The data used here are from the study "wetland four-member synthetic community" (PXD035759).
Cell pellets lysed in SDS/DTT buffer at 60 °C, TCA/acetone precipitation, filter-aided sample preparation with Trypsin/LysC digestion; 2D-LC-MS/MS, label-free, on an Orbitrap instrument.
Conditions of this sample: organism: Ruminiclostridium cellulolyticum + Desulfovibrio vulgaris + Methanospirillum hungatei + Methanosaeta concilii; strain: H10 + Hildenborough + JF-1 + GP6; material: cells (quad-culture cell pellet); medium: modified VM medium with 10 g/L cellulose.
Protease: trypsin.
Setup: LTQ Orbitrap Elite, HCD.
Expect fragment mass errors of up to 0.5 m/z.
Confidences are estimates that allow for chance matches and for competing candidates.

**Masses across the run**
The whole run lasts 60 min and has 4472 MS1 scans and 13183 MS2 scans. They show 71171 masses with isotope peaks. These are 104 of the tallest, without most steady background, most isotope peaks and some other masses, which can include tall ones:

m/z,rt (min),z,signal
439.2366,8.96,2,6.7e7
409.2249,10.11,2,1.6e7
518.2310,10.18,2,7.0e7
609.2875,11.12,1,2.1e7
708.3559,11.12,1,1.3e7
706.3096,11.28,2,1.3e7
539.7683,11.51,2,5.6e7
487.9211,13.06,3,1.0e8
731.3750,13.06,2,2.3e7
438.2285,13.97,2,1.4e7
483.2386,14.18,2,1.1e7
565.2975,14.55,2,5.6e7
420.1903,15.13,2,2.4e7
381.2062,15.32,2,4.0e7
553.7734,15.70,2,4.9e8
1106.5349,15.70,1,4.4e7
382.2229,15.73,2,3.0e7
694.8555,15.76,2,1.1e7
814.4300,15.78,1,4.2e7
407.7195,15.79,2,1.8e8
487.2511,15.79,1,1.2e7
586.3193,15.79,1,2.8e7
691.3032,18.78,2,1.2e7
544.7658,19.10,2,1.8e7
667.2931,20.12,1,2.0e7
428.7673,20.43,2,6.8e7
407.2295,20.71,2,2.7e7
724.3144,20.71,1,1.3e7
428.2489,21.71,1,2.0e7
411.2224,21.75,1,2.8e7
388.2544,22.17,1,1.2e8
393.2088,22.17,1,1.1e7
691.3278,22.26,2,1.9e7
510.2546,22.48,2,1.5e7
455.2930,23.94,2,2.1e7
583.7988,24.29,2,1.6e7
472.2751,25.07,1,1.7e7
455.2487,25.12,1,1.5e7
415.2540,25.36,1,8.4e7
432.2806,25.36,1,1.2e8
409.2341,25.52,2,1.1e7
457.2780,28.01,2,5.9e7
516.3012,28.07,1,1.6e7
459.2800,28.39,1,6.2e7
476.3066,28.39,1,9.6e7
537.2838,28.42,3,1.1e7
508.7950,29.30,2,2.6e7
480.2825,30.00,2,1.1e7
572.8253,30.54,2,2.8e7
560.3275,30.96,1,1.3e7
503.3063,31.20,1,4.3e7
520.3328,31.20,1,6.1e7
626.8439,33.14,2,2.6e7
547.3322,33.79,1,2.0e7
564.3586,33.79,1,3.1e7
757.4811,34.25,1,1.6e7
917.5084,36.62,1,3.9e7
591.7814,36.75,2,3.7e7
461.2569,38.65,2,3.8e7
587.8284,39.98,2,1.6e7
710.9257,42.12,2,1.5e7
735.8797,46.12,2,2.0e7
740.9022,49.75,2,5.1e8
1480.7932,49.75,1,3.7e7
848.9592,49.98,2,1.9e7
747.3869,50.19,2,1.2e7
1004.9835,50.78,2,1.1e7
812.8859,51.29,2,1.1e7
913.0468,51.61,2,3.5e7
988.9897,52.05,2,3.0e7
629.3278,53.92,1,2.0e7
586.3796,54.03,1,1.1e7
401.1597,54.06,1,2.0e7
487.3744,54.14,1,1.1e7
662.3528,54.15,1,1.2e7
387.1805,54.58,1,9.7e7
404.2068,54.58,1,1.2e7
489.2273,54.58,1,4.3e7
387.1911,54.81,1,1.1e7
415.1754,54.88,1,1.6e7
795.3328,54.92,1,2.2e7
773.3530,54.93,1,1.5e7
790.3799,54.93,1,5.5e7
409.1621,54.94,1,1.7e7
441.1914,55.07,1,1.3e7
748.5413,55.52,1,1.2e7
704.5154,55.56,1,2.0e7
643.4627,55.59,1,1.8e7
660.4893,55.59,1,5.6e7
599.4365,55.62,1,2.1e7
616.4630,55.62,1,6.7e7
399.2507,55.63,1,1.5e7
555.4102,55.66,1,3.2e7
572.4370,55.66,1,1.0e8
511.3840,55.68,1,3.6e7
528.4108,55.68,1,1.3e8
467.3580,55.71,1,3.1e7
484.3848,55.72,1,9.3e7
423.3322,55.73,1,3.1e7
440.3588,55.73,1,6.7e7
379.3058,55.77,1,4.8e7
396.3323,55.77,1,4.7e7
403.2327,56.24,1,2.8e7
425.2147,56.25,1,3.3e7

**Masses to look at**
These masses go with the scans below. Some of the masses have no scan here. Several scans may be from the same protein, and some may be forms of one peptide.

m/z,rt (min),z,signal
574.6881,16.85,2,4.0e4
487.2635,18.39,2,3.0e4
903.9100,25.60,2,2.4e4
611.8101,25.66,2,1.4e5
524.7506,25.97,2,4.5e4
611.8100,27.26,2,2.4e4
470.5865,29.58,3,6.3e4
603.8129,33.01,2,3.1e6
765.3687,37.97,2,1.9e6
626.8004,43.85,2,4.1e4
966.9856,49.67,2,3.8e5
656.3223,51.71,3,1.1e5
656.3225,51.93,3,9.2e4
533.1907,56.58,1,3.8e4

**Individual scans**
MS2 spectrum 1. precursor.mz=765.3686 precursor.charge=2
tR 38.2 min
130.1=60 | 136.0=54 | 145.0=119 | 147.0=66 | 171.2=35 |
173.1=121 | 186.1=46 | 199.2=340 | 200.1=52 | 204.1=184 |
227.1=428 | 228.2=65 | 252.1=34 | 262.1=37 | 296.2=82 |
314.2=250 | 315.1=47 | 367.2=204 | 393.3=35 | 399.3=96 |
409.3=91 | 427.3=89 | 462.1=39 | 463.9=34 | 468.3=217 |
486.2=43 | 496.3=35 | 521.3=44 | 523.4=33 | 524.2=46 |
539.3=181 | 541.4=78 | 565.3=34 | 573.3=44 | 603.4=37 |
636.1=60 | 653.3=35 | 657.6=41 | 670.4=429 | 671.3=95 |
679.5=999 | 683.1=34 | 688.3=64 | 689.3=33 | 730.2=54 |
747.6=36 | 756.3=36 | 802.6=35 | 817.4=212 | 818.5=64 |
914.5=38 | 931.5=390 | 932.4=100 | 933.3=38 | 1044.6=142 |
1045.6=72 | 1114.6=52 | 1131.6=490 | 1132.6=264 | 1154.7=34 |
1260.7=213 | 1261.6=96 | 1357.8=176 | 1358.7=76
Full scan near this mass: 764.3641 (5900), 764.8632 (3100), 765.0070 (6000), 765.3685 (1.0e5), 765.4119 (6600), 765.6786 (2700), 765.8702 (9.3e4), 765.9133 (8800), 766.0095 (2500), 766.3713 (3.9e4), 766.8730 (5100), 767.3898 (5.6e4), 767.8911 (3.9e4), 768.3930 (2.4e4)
Marked peaks: y1 +K at 147.0, y2 +G at 204.1, y3 +Y at 367.2, y4 +T at 468.3, y5 +A at 539.3, y6 +M at 670.4, y7 +F at 817.4, y7++ at 409.3, y8 +N at 931.5, y9 +I at 1044.6, y10 +S at 1131.6, y11 +E at 1260.7, y12 +P at 1357.8, y12++ at 679.5, b2 +AT at 173.1, b4 +PE at 399.3, b5 +S at 486.2, y1-NH3 at 130.1, y2-H2O at 186.1, y5-H2O at 521.3, y6-NH3 at 653.3, y8-NH3 at 914.5, y10-NH3 at 1114.6, b3-H2O at 252.1, a2 at 145.0, imm. Y at 136.0, y6 iso1 at 671.3, y7 iso1 at 818.5, y8 iso1 at 932.4, y10 iso1 at 1132.6, y11 iso1 at 1261.6, y12 iso1 at 1358.7
Putative IDs: {"ATPESINFMATYGK": 0.99}
From: Riboflavin biosynthesis protein RibBA (ribBA, B8I3K8)

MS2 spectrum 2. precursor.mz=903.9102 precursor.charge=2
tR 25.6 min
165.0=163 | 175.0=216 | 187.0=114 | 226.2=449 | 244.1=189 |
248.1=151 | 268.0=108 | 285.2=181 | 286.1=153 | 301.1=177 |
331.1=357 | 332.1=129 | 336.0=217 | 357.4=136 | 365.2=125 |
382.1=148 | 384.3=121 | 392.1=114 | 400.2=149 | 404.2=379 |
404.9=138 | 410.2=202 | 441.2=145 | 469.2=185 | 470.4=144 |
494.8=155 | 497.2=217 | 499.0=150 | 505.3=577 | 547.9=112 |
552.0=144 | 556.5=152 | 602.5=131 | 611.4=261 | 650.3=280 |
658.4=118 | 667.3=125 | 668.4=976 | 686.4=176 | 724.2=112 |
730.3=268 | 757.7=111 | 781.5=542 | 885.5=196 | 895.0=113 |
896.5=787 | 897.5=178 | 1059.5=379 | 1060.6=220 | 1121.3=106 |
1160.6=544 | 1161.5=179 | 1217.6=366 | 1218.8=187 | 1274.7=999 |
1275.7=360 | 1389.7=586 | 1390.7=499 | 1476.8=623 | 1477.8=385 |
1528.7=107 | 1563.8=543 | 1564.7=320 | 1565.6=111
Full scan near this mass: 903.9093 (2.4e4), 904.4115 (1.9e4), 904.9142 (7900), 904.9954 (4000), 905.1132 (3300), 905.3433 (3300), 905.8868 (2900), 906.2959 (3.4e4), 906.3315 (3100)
Marked peaks: y1 +R at 175.0, y3 +TQ at 404.2, y4 +T at 505.3, y5 +Y at 668.4, y6 +I at 781.5, y7 +D at 896.5, y8 +Y at 1059.5, y9 +T at 1160.6, y10 +G at 1217.6, y11 +G at 1274.7, y12 +D at 1389.7, y13 +S at 1476.8, y14 +S at 1563.8, b3 +GSV at 244.1, b4 +S at 331.1, y2-H2O at 285.2, y12-H2O++ at 686.4, b3-H2O at 226.2, b5-H2O at 400.2, parent-H2O++ at 895.0, y7 iso1 at 897.5, y8 iso1 at 1060.6, y9 iso1 at 1161.5, y10 iso1 at 1218.8, y11 iso1 at 1275.7, y12 iso1 at 1390.7, y13 iso1 at 1477.8, y14 iso1 at 1564.7
Putative IDs: {"GSVSSDGGTYDIYTTQR": 0.99}
From: Endo-1,4-beta-xylanase (Ccel_1866, B8I371)

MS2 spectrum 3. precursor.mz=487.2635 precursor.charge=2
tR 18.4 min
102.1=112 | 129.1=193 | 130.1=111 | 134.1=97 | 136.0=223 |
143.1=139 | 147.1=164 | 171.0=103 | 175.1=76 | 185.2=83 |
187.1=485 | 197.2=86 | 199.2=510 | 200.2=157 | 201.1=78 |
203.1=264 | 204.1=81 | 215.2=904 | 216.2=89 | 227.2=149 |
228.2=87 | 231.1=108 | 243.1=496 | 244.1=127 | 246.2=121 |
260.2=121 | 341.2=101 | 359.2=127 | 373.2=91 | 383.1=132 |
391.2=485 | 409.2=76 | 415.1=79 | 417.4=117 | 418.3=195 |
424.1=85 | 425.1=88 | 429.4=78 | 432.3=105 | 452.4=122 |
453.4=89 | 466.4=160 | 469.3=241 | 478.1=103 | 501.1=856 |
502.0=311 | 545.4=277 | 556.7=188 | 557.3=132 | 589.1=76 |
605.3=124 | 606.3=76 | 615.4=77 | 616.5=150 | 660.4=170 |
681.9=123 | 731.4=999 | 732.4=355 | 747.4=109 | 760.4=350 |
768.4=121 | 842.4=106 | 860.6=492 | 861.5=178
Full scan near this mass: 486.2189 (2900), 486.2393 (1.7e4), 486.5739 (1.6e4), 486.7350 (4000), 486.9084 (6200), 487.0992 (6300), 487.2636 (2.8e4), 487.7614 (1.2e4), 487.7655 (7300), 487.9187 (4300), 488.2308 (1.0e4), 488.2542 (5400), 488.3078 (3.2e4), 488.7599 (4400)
Marked peaks: y1 +K at 147.1, y2 +V at 246.2, y3 +L at 359.2, y5 +GE at 545.4, y6 +D at 660.4, y7 +A at 731.4, y8 +E at 860.6, b2 +LE at 243.1, b4 +AD at 429.4, b6 +GE at 615.4, a2 at 215.2, y7 iso1 at 732.4, y8 iso1 at 861.5
Putative IDs: {"LEADGELVK": 0.98}
From: Beta-ketoacyl synthase (Ccel_0860, B8I8J9)

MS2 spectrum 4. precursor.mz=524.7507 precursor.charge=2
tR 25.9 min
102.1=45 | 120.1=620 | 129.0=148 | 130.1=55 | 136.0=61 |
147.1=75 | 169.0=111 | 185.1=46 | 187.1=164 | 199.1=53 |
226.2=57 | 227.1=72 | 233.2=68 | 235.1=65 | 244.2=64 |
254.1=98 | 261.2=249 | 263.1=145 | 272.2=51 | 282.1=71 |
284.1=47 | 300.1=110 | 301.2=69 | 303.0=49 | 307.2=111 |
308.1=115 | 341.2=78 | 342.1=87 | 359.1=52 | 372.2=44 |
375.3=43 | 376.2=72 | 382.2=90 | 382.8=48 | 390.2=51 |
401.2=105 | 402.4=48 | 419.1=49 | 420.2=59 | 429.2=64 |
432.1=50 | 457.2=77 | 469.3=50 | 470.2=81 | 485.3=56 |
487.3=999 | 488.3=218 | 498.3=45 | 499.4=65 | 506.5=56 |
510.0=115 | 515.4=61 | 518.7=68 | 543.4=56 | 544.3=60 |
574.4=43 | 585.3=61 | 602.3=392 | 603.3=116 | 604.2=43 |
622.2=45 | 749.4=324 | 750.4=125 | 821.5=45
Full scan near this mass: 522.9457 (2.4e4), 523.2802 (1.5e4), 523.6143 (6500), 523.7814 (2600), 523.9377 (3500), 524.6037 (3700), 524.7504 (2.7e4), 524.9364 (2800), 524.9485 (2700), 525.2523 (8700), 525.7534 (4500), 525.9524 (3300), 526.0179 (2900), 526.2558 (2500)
Marked peaks: y1 +K at 147.1, y2 +N at 261.2, y3 +E at 390.2, y4 +P at 487.3, y5 +D at 602.3, y6 +F at 749.4, b2 +EG at 187.1, b3 +L at 300.1, y1-H2O at 129.0, y3-H2O at 372.2, y4-H2O at 469.3, y4-NH3 at 470.2, y5-NH3 at 585.3, b2-H2O at 169.0, b3-H2O at 282.1, b4-H2O at 429.2, b5-H2O at 544.3, a1 at 102.1, a3 at 272.2, imm. F at 120.1, y4 iso1 at 488.3, y5 iso1 at 603.3, y6 iso1 at 750.4
Putative IDs: {"EGLFDPENK": 0.99}
From: Exodeoxyribonuclease 7 large subunit (xseA, B8I3A9)

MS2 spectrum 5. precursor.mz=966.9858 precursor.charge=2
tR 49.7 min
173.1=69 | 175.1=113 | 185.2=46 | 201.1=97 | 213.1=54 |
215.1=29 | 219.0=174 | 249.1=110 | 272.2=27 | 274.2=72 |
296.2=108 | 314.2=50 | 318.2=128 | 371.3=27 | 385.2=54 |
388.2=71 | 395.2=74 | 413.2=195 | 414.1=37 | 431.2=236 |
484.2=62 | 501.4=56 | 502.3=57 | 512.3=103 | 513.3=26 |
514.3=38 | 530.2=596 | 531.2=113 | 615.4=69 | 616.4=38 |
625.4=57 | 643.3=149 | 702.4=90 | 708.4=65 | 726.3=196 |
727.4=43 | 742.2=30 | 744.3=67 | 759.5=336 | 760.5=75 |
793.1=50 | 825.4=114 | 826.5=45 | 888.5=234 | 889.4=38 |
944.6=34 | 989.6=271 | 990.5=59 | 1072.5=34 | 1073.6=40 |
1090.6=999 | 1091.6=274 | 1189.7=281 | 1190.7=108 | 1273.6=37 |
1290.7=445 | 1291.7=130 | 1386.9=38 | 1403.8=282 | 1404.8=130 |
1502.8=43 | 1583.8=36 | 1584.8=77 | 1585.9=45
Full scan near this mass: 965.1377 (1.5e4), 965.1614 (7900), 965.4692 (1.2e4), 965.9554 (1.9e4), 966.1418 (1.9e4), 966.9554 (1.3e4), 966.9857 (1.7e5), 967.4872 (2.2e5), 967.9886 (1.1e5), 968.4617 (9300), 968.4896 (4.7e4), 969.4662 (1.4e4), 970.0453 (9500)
Marked peaks: nothing assigned
Putative IDs: none found

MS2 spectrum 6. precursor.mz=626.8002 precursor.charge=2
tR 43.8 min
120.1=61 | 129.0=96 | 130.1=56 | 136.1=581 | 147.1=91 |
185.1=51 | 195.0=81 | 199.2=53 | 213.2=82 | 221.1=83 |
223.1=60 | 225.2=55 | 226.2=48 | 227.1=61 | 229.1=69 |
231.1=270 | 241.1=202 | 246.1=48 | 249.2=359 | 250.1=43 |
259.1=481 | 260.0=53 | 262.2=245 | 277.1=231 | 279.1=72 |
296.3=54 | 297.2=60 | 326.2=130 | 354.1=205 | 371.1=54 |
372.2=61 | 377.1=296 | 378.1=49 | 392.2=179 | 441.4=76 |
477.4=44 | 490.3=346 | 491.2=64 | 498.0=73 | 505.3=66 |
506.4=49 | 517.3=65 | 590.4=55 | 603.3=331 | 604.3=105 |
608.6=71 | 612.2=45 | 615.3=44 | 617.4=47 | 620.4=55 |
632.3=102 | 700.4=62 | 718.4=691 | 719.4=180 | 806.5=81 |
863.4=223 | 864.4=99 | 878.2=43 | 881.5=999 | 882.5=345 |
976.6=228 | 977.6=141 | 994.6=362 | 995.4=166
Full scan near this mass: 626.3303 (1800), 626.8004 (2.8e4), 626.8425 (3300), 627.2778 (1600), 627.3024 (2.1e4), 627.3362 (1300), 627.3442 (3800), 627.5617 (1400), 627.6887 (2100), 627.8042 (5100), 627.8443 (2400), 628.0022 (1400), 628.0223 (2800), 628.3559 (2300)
Marked peaks: y1 +K at 147.1, y2 +D at 262.2, y3 +D at 377.1, y4 +L at 490.3, y5 +L at 603.3, y6 +D at 718.4, y7 +Y at 881.5, y7++ at 441.4, y8 +I at 994.6, b2 +EE at 259.1, b3 +I at 372.2, y1-H2O at 129.0, y6-H2O at 700.4, y7-H2O at 863.4, y8-H2O at 976.6, b2-H2O at 241.1, b3-H2O at 354.1, b4-H2O at 517.3, b5-H2O at 632.3, a2 at 231.1, imm. Y at 136.1, y3 iso1 at 378.1, y4 iso1 at 491.2, y5 iso1 at 604.3, y6 iso1 at 719.4, y7 iso1 at 882.5, y8-H2O iso1 at 977.6, y8 iso1 at 995.4
Putative IDs: {"EEIYDLLDDK": 0.99}
From: AAA ATPase central domain protein (Ccel_1499, B8I225)

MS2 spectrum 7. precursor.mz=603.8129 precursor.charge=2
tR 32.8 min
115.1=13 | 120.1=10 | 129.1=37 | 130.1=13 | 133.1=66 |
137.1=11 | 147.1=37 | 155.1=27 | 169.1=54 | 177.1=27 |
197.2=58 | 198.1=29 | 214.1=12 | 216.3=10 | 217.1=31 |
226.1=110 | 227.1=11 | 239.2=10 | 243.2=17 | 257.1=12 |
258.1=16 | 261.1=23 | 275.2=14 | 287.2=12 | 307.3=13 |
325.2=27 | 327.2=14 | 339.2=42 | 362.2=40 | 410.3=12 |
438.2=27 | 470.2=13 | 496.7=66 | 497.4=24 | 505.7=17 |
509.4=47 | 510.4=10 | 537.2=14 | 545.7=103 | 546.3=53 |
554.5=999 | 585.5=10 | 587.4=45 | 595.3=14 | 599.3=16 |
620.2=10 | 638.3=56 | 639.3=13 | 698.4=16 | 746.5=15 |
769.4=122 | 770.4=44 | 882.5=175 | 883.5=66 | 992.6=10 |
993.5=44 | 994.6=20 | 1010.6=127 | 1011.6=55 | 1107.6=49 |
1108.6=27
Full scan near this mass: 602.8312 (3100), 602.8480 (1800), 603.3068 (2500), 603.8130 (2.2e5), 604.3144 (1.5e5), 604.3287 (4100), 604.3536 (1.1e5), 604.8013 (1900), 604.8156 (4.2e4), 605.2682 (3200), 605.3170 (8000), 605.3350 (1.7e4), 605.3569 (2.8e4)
Marked peaks: y1 +K at 147.1, y2 +Q at 275.2, y3 +S at 362.2, y4 +F at 509.4, y5 +E at 638.3, y6 +M at 769.4, y7 +L at 882.5, y8 +Q at 1010.6, y9 +P at 1107.6, y9++ at 554.5, b2 +VP at 197.2, b3 +Q at 325.2, b4 +L at 438.2, b6 +ME at 698.4, y1-H2O at 129.1, y8-NH3 at 993.5, a2 at 169.1, y9-H2O++ or y9-NH3++ at 545.7, y4 iso1 at 510.4, y5 iso1 at 639.3, y6 iso1 at 770.4, y7 iso1 at 883.5, y8-NH3 iso1 at 994.6, y8 iso1 at 1011.6, y9 iso1 at 1108.6
Putative IDs: {"VPQLMEFSQK": 0.99}
From: Riboflavin biosynthesis protein RibBA (ribBA, B8I3K8)

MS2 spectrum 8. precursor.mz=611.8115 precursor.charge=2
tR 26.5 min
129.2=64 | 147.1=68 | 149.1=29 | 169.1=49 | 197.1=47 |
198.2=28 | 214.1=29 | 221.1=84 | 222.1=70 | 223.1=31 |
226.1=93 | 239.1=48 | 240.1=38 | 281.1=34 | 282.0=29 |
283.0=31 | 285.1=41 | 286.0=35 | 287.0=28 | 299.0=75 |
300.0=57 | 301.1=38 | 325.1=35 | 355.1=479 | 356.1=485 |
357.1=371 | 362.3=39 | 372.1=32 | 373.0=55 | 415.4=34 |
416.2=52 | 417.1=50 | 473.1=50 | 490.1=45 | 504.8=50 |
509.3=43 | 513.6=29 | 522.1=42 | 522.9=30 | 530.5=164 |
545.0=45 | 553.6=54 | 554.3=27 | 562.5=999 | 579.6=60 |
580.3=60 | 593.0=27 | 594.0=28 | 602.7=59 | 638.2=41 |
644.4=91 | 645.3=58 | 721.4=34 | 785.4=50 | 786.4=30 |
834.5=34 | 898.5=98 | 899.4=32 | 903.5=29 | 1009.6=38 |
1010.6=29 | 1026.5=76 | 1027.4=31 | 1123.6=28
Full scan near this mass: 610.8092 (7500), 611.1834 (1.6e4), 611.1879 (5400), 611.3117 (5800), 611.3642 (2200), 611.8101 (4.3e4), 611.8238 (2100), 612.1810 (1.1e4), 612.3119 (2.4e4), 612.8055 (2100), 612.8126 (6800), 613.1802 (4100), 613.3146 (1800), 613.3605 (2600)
Against scan 7, this peptide measures about 16.00 Da heavier. Recurring here: scan 7's b2, b3, y1, y3, y4 and y5. Shifted by that mass, divided by the ion's charge: scan 7's y6 to 785.4, y7 to 898.5, y8 to 1026.5, y9 to 1123.6, y9++ to 562.5.
Marked peaks: y1 +K at 147.1, y3 +SQ at 362.3, y4 +F at 509.3, y5 +E at 638.2, y6 +M(+15.99) at 785.4, y7 +L at 898.5, y8 +Q at 1026.5, y9 +P at 1123.6, y9++ at 562.5, b2 +VP at 197.1, b3 +Q at 325.1, y1-H2O at 129.2, a2 at 169.1, y6 iso1 at 786.4, y7 iso1 at 899.4, y8 iso1 at 1027.4
Putative IDs: {"VPQLM(+15.99)EFSQK": 0.99}
From: Riboflavin biosynthesis protein RibBA (ribBA, B8I3K8)

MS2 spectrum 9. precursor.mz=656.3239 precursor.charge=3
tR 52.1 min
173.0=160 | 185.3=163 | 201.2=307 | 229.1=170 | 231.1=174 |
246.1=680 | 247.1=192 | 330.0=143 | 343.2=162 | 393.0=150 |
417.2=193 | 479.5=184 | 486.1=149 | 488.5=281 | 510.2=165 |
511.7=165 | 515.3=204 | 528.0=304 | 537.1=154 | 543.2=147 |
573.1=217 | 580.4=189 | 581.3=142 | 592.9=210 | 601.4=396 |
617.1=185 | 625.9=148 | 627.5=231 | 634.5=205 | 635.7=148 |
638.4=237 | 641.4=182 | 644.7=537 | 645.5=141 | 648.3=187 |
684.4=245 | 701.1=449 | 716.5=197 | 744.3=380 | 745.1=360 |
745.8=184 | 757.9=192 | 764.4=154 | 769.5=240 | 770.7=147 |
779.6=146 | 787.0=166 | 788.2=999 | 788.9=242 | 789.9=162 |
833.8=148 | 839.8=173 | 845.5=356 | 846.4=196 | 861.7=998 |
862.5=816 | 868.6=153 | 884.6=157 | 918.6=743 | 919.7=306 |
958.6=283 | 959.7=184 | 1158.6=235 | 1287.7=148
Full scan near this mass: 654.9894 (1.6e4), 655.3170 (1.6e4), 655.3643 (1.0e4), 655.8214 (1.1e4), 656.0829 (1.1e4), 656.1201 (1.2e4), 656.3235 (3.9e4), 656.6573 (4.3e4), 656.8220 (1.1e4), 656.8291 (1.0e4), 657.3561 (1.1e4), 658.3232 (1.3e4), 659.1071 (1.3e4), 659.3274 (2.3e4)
Marked peaks: y4 at 488.5, y5 +I at 601.4, y6 +D at 716.5, y7 +E at 845.5, y8 +I at 958.6, y9++ +A at 515.3, y10 +E at 1158.6, y11 +E at 1287.7, y11++ at 644.7, y12++ +I at 701.1, y13++ +S at 744.3, y14++ +S at 788.2, y15++ +F at 861.7, y16++ +N at 918.6, b2 +MN at 246.1, b2-NH3 at 229.1, y7 iso1 at 846.4, y8 iso1 at 959.7
Putative IDs: {"MNFSSIEEAIEDIRQGK": 0.99}
From: Riboflavin biosynthesis protein RibBA (ribBA, B8I3K8)

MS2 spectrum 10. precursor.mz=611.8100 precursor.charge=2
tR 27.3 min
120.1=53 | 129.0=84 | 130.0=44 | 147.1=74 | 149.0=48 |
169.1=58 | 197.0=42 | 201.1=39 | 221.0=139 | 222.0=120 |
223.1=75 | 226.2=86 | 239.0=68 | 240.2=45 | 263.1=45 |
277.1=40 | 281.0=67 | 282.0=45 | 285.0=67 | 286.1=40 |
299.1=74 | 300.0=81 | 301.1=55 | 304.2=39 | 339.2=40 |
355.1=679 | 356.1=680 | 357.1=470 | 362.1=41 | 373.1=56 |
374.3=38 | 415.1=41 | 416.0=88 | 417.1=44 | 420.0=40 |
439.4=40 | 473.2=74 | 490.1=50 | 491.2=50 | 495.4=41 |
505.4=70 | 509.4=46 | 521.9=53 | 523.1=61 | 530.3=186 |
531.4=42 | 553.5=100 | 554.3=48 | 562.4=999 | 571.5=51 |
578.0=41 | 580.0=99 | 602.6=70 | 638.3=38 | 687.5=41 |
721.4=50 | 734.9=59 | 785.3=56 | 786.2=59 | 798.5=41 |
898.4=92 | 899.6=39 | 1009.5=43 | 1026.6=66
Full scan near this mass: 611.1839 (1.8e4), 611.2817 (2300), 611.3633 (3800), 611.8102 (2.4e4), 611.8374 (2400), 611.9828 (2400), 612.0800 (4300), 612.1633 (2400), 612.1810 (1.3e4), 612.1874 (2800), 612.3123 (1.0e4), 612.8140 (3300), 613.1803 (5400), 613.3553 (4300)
Same precursor as scan 8. Recurring here: scan 8's y1, y3, y4, y5, y6, y7, y8 and y9++.
Marked peaks: y1 +K at 147.1, y3 +SQ at 362.1, y4 +F at 509.4, y5 +E at 638.3, y6 +M(+15.99) at 785.3, y7 +L at 898.4, y8 +Q at 1026.6, y9++ +P at 562.4, b2 +VP at 197.0, y1-H2O at 129.0, y4-H2O at 491.2, y8-NH3 at 1009.5, y9-H2O++ at 553.5, a2 at 169.1, imm. F at 120.1, y7 iso1 at 899.6
Putative IDs: {"VPQLM(+15.99)EFSQK": 0.99}
From: Riboflavin biosynthesis protein RibBA (ribBA, B8I3K8)

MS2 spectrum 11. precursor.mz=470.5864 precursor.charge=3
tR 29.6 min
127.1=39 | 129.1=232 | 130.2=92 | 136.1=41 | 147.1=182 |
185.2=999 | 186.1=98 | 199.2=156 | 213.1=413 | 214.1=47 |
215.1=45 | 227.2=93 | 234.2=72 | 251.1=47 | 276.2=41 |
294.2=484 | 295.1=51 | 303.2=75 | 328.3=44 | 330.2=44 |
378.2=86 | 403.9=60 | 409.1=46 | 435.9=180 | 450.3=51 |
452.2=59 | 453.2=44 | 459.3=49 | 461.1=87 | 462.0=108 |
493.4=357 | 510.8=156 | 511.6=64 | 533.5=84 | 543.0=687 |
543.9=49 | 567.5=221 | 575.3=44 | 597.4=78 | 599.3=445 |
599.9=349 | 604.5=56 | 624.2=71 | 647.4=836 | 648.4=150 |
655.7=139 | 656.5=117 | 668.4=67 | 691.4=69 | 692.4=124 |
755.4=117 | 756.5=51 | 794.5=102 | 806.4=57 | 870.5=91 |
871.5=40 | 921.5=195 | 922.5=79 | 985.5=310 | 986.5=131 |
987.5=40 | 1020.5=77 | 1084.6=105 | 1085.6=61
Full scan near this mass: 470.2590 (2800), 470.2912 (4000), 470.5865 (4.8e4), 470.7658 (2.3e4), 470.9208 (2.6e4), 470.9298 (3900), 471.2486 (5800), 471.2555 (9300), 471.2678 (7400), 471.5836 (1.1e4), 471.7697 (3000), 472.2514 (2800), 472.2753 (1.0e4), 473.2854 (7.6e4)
Marked peaks: y1 +K at 147.1, y2 +R at 303.2, y3 +M(+15.99) at 450.3, y4 +F at 597.4, y5 +A at 668.4, y6 +S at 755.4, y6++ at 378.2, y7 +D at 870.5, y7++ at 435.9, y8 +D at 985.5, y8++ at 493.4, y9 +V at 1084.6, y9++ at 543.0, y10++ +I at 599.3, y11++ +L at 655.7, b2 +VL at 213.1, b6++ at 328.3, y1-H2O at 129.1, a2 at 185.2, y6 iso1 at 756.5, y7 iso1 at 871.5, y8 iso1 at 986.5, y9 iso1 at 1085.6
Putative IDs: {"VLIVDDSAFM(+15.99)RK": 0.99}
From: Protein-glutamate methylesterase/protein-glutamine glutaminase (cheB, B8I3N1)

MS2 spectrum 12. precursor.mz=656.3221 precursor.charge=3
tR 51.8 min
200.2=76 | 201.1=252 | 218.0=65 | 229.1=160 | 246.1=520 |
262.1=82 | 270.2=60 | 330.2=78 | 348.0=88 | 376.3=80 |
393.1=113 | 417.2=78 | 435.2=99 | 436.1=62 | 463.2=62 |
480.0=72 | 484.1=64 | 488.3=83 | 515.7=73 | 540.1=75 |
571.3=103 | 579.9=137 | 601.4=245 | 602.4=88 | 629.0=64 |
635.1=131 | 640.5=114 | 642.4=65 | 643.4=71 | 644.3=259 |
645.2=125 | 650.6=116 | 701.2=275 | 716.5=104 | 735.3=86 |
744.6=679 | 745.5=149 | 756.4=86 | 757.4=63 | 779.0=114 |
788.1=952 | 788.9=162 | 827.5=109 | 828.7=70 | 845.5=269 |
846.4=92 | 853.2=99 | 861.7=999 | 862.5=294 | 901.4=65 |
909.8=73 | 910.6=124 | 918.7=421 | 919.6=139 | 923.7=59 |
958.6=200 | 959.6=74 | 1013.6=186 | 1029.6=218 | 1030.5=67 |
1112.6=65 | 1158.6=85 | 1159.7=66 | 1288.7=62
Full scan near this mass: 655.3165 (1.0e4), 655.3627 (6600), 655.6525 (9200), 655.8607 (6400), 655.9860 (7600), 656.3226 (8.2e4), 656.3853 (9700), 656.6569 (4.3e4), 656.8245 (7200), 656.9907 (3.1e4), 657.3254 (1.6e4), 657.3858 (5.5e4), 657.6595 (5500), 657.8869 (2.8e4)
The same precursor as scan 9 and at about the same time. The peaks in common include that scan's y8, y10, y11++, y12++, y13++, y14++, y15++ and y16++.
Marked peaks: y4 at 488.3, y5 +I at 601.4, y6 +D at 716.5, y7 +E at 845.5, y8 +I at 958.6, y8++ at 480.0, y9 +A at 1029.6, y10 +E at 1158.6, y10++ at 579.9, y11++ +E at 644.3, y12++ +I at 701.2, y13++ +S at 744.6, y14++ +S at 788.1, y15++ +F at 861.7, y16++ +N at 918.7, b2 +MN at 246.1, b3 +F at 393.1, y7-H2O at 827.5, y14-H2O++ at 779.0, b2-NH3 at 229.1, b3-NH3 at 376.3, b4-NH3 at 463.2, a2 at 218.0, y10-NH3++ or y10-H2O++ at 571.3, parent-H2O+++ at 650.6, y5 iso1 at 602.4, y7-H2O iso1 at 828.7, y7 iso1 at 846.4, y8 iso1 at 959.6, y9 iso1 at 1030.5, y10 iso1 at 1159.7
Putative IDs: {"MNFSSIEEAIEDIRQGK": 0.99}
From: Riboflavin biosynthesis protein RibBA (ribBA, B8I3K8)

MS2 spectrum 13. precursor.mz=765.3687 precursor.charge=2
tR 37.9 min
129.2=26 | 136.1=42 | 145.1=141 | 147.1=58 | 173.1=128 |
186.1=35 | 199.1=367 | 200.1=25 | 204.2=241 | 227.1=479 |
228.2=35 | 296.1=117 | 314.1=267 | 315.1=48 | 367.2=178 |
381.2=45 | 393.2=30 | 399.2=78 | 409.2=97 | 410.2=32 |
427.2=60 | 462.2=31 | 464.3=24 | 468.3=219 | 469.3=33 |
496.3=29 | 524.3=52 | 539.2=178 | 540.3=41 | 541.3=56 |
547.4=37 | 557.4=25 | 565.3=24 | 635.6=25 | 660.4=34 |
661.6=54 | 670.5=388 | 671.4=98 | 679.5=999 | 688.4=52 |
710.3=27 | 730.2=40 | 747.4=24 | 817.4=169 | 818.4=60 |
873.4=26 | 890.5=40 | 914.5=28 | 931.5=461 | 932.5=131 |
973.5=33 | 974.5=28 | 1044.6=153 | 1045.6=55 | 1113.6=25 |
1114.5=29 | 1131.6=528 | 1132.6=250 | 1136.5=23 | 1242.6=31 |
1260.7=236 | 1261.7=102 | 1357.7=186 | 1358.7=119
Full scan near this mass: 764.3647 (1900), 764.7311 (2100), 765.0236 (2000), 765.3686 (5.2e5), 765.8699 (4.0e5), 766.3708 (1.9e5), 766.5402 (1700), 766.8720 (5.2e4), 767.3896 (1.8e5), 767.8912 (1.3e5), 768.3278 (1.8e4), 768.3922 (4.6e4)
The same precursor as scan 1 and at about the same time. The peaks in common include that scan's y7, y7++, y8, y9, y10, y11, y12 and y12++.
Marked peaks: y1 +K at 147.1, y2 +G at 204.2, y3 +Y at 367.2, y4 +T at 468.3, y5 +A at 539.2, y6 +M at 670.5, y7 +F at 817.4, y7++ at 409.2, y8 +N at 931.5, y9 +I at 1044.6, y10 +S at 1131.6, y11 +E at 1260.7, y12 +P at 1357.7, y12++ at 679.5, b2 +AT at 173.1, b4 +PE at 399.2, y1-H2O at 129.2, y2-H2O at 186.1, y8-NH3 at 914.5, y10-H2O at 1113.6, y10-NH3 at 1114.5, y11-H2O at 1242.6, b4-H2O at 381.2, b9-H2O at 973.5, a2 at 145.1, imm. Y at 136.1, y5 iso1 at 540.3, y6 iso1 at 671.4, y7 iso1 at 818.4, y8 iso1 at 932.5, y10 iso1 at 1132.6, y11 iso1 at 1261.7, y12 iso1 at 1358.7
Putative IDs: {"ATPESINFMATYGK": 0.99}
From: Riboflavin biosynthesis protein RibBA (ribBA, B8I3K8)

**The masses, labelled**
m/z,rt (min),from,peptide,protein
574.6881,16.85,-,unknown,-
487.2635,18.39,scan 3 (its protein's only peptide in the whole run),LEADGELVK,Beta-ketoacyl synthase (B8I8J9) (rests on one peptide)
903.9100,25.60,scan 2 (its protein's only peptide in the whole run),GSVSSDGGTYDIYTTQR,"Endo-1,4-beta-xylanase (B8I371) (rests on one peptide)"
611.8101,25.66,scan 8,VPQLM(+15.99)EFSQK,ribBA
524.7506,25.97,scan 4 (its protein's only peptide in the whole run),EGLFDPENK,xseA (rests on one peptide)
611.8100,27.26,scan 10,VPQLM(+15.99)EFSQK,ribBA
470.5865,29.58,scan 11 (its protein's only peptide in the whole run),VLIVDDSAFM(+15.99)RK,cheB (rests on one peptide)
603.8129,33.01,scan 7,VPQLMEFSQK,ribBA
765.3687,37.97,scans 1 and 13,ATPESINFMATYGK,ribBA
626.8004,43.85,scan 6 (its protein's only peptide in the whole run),EEIYDLLDDK,AAA ATPase central domain protein (B8I225) (rests on one peptide)
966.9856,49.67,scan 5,unknown,-
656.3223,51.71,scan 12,MNFSSIEEAIEDIRQGK,ribBA
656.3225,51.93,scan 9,MNFSSIEEAIEDIRQGK,ribBA
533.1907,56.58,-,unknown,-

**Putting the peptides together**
- Scans 1, 7, 8, 9, 10, 12 and 13: 3 peptides of Riboflavin biosynthesis protein RibBA (ribBA, B8I3K8). These scans cover residues 1-17, 40-53 and 174-183 of its 420 residues.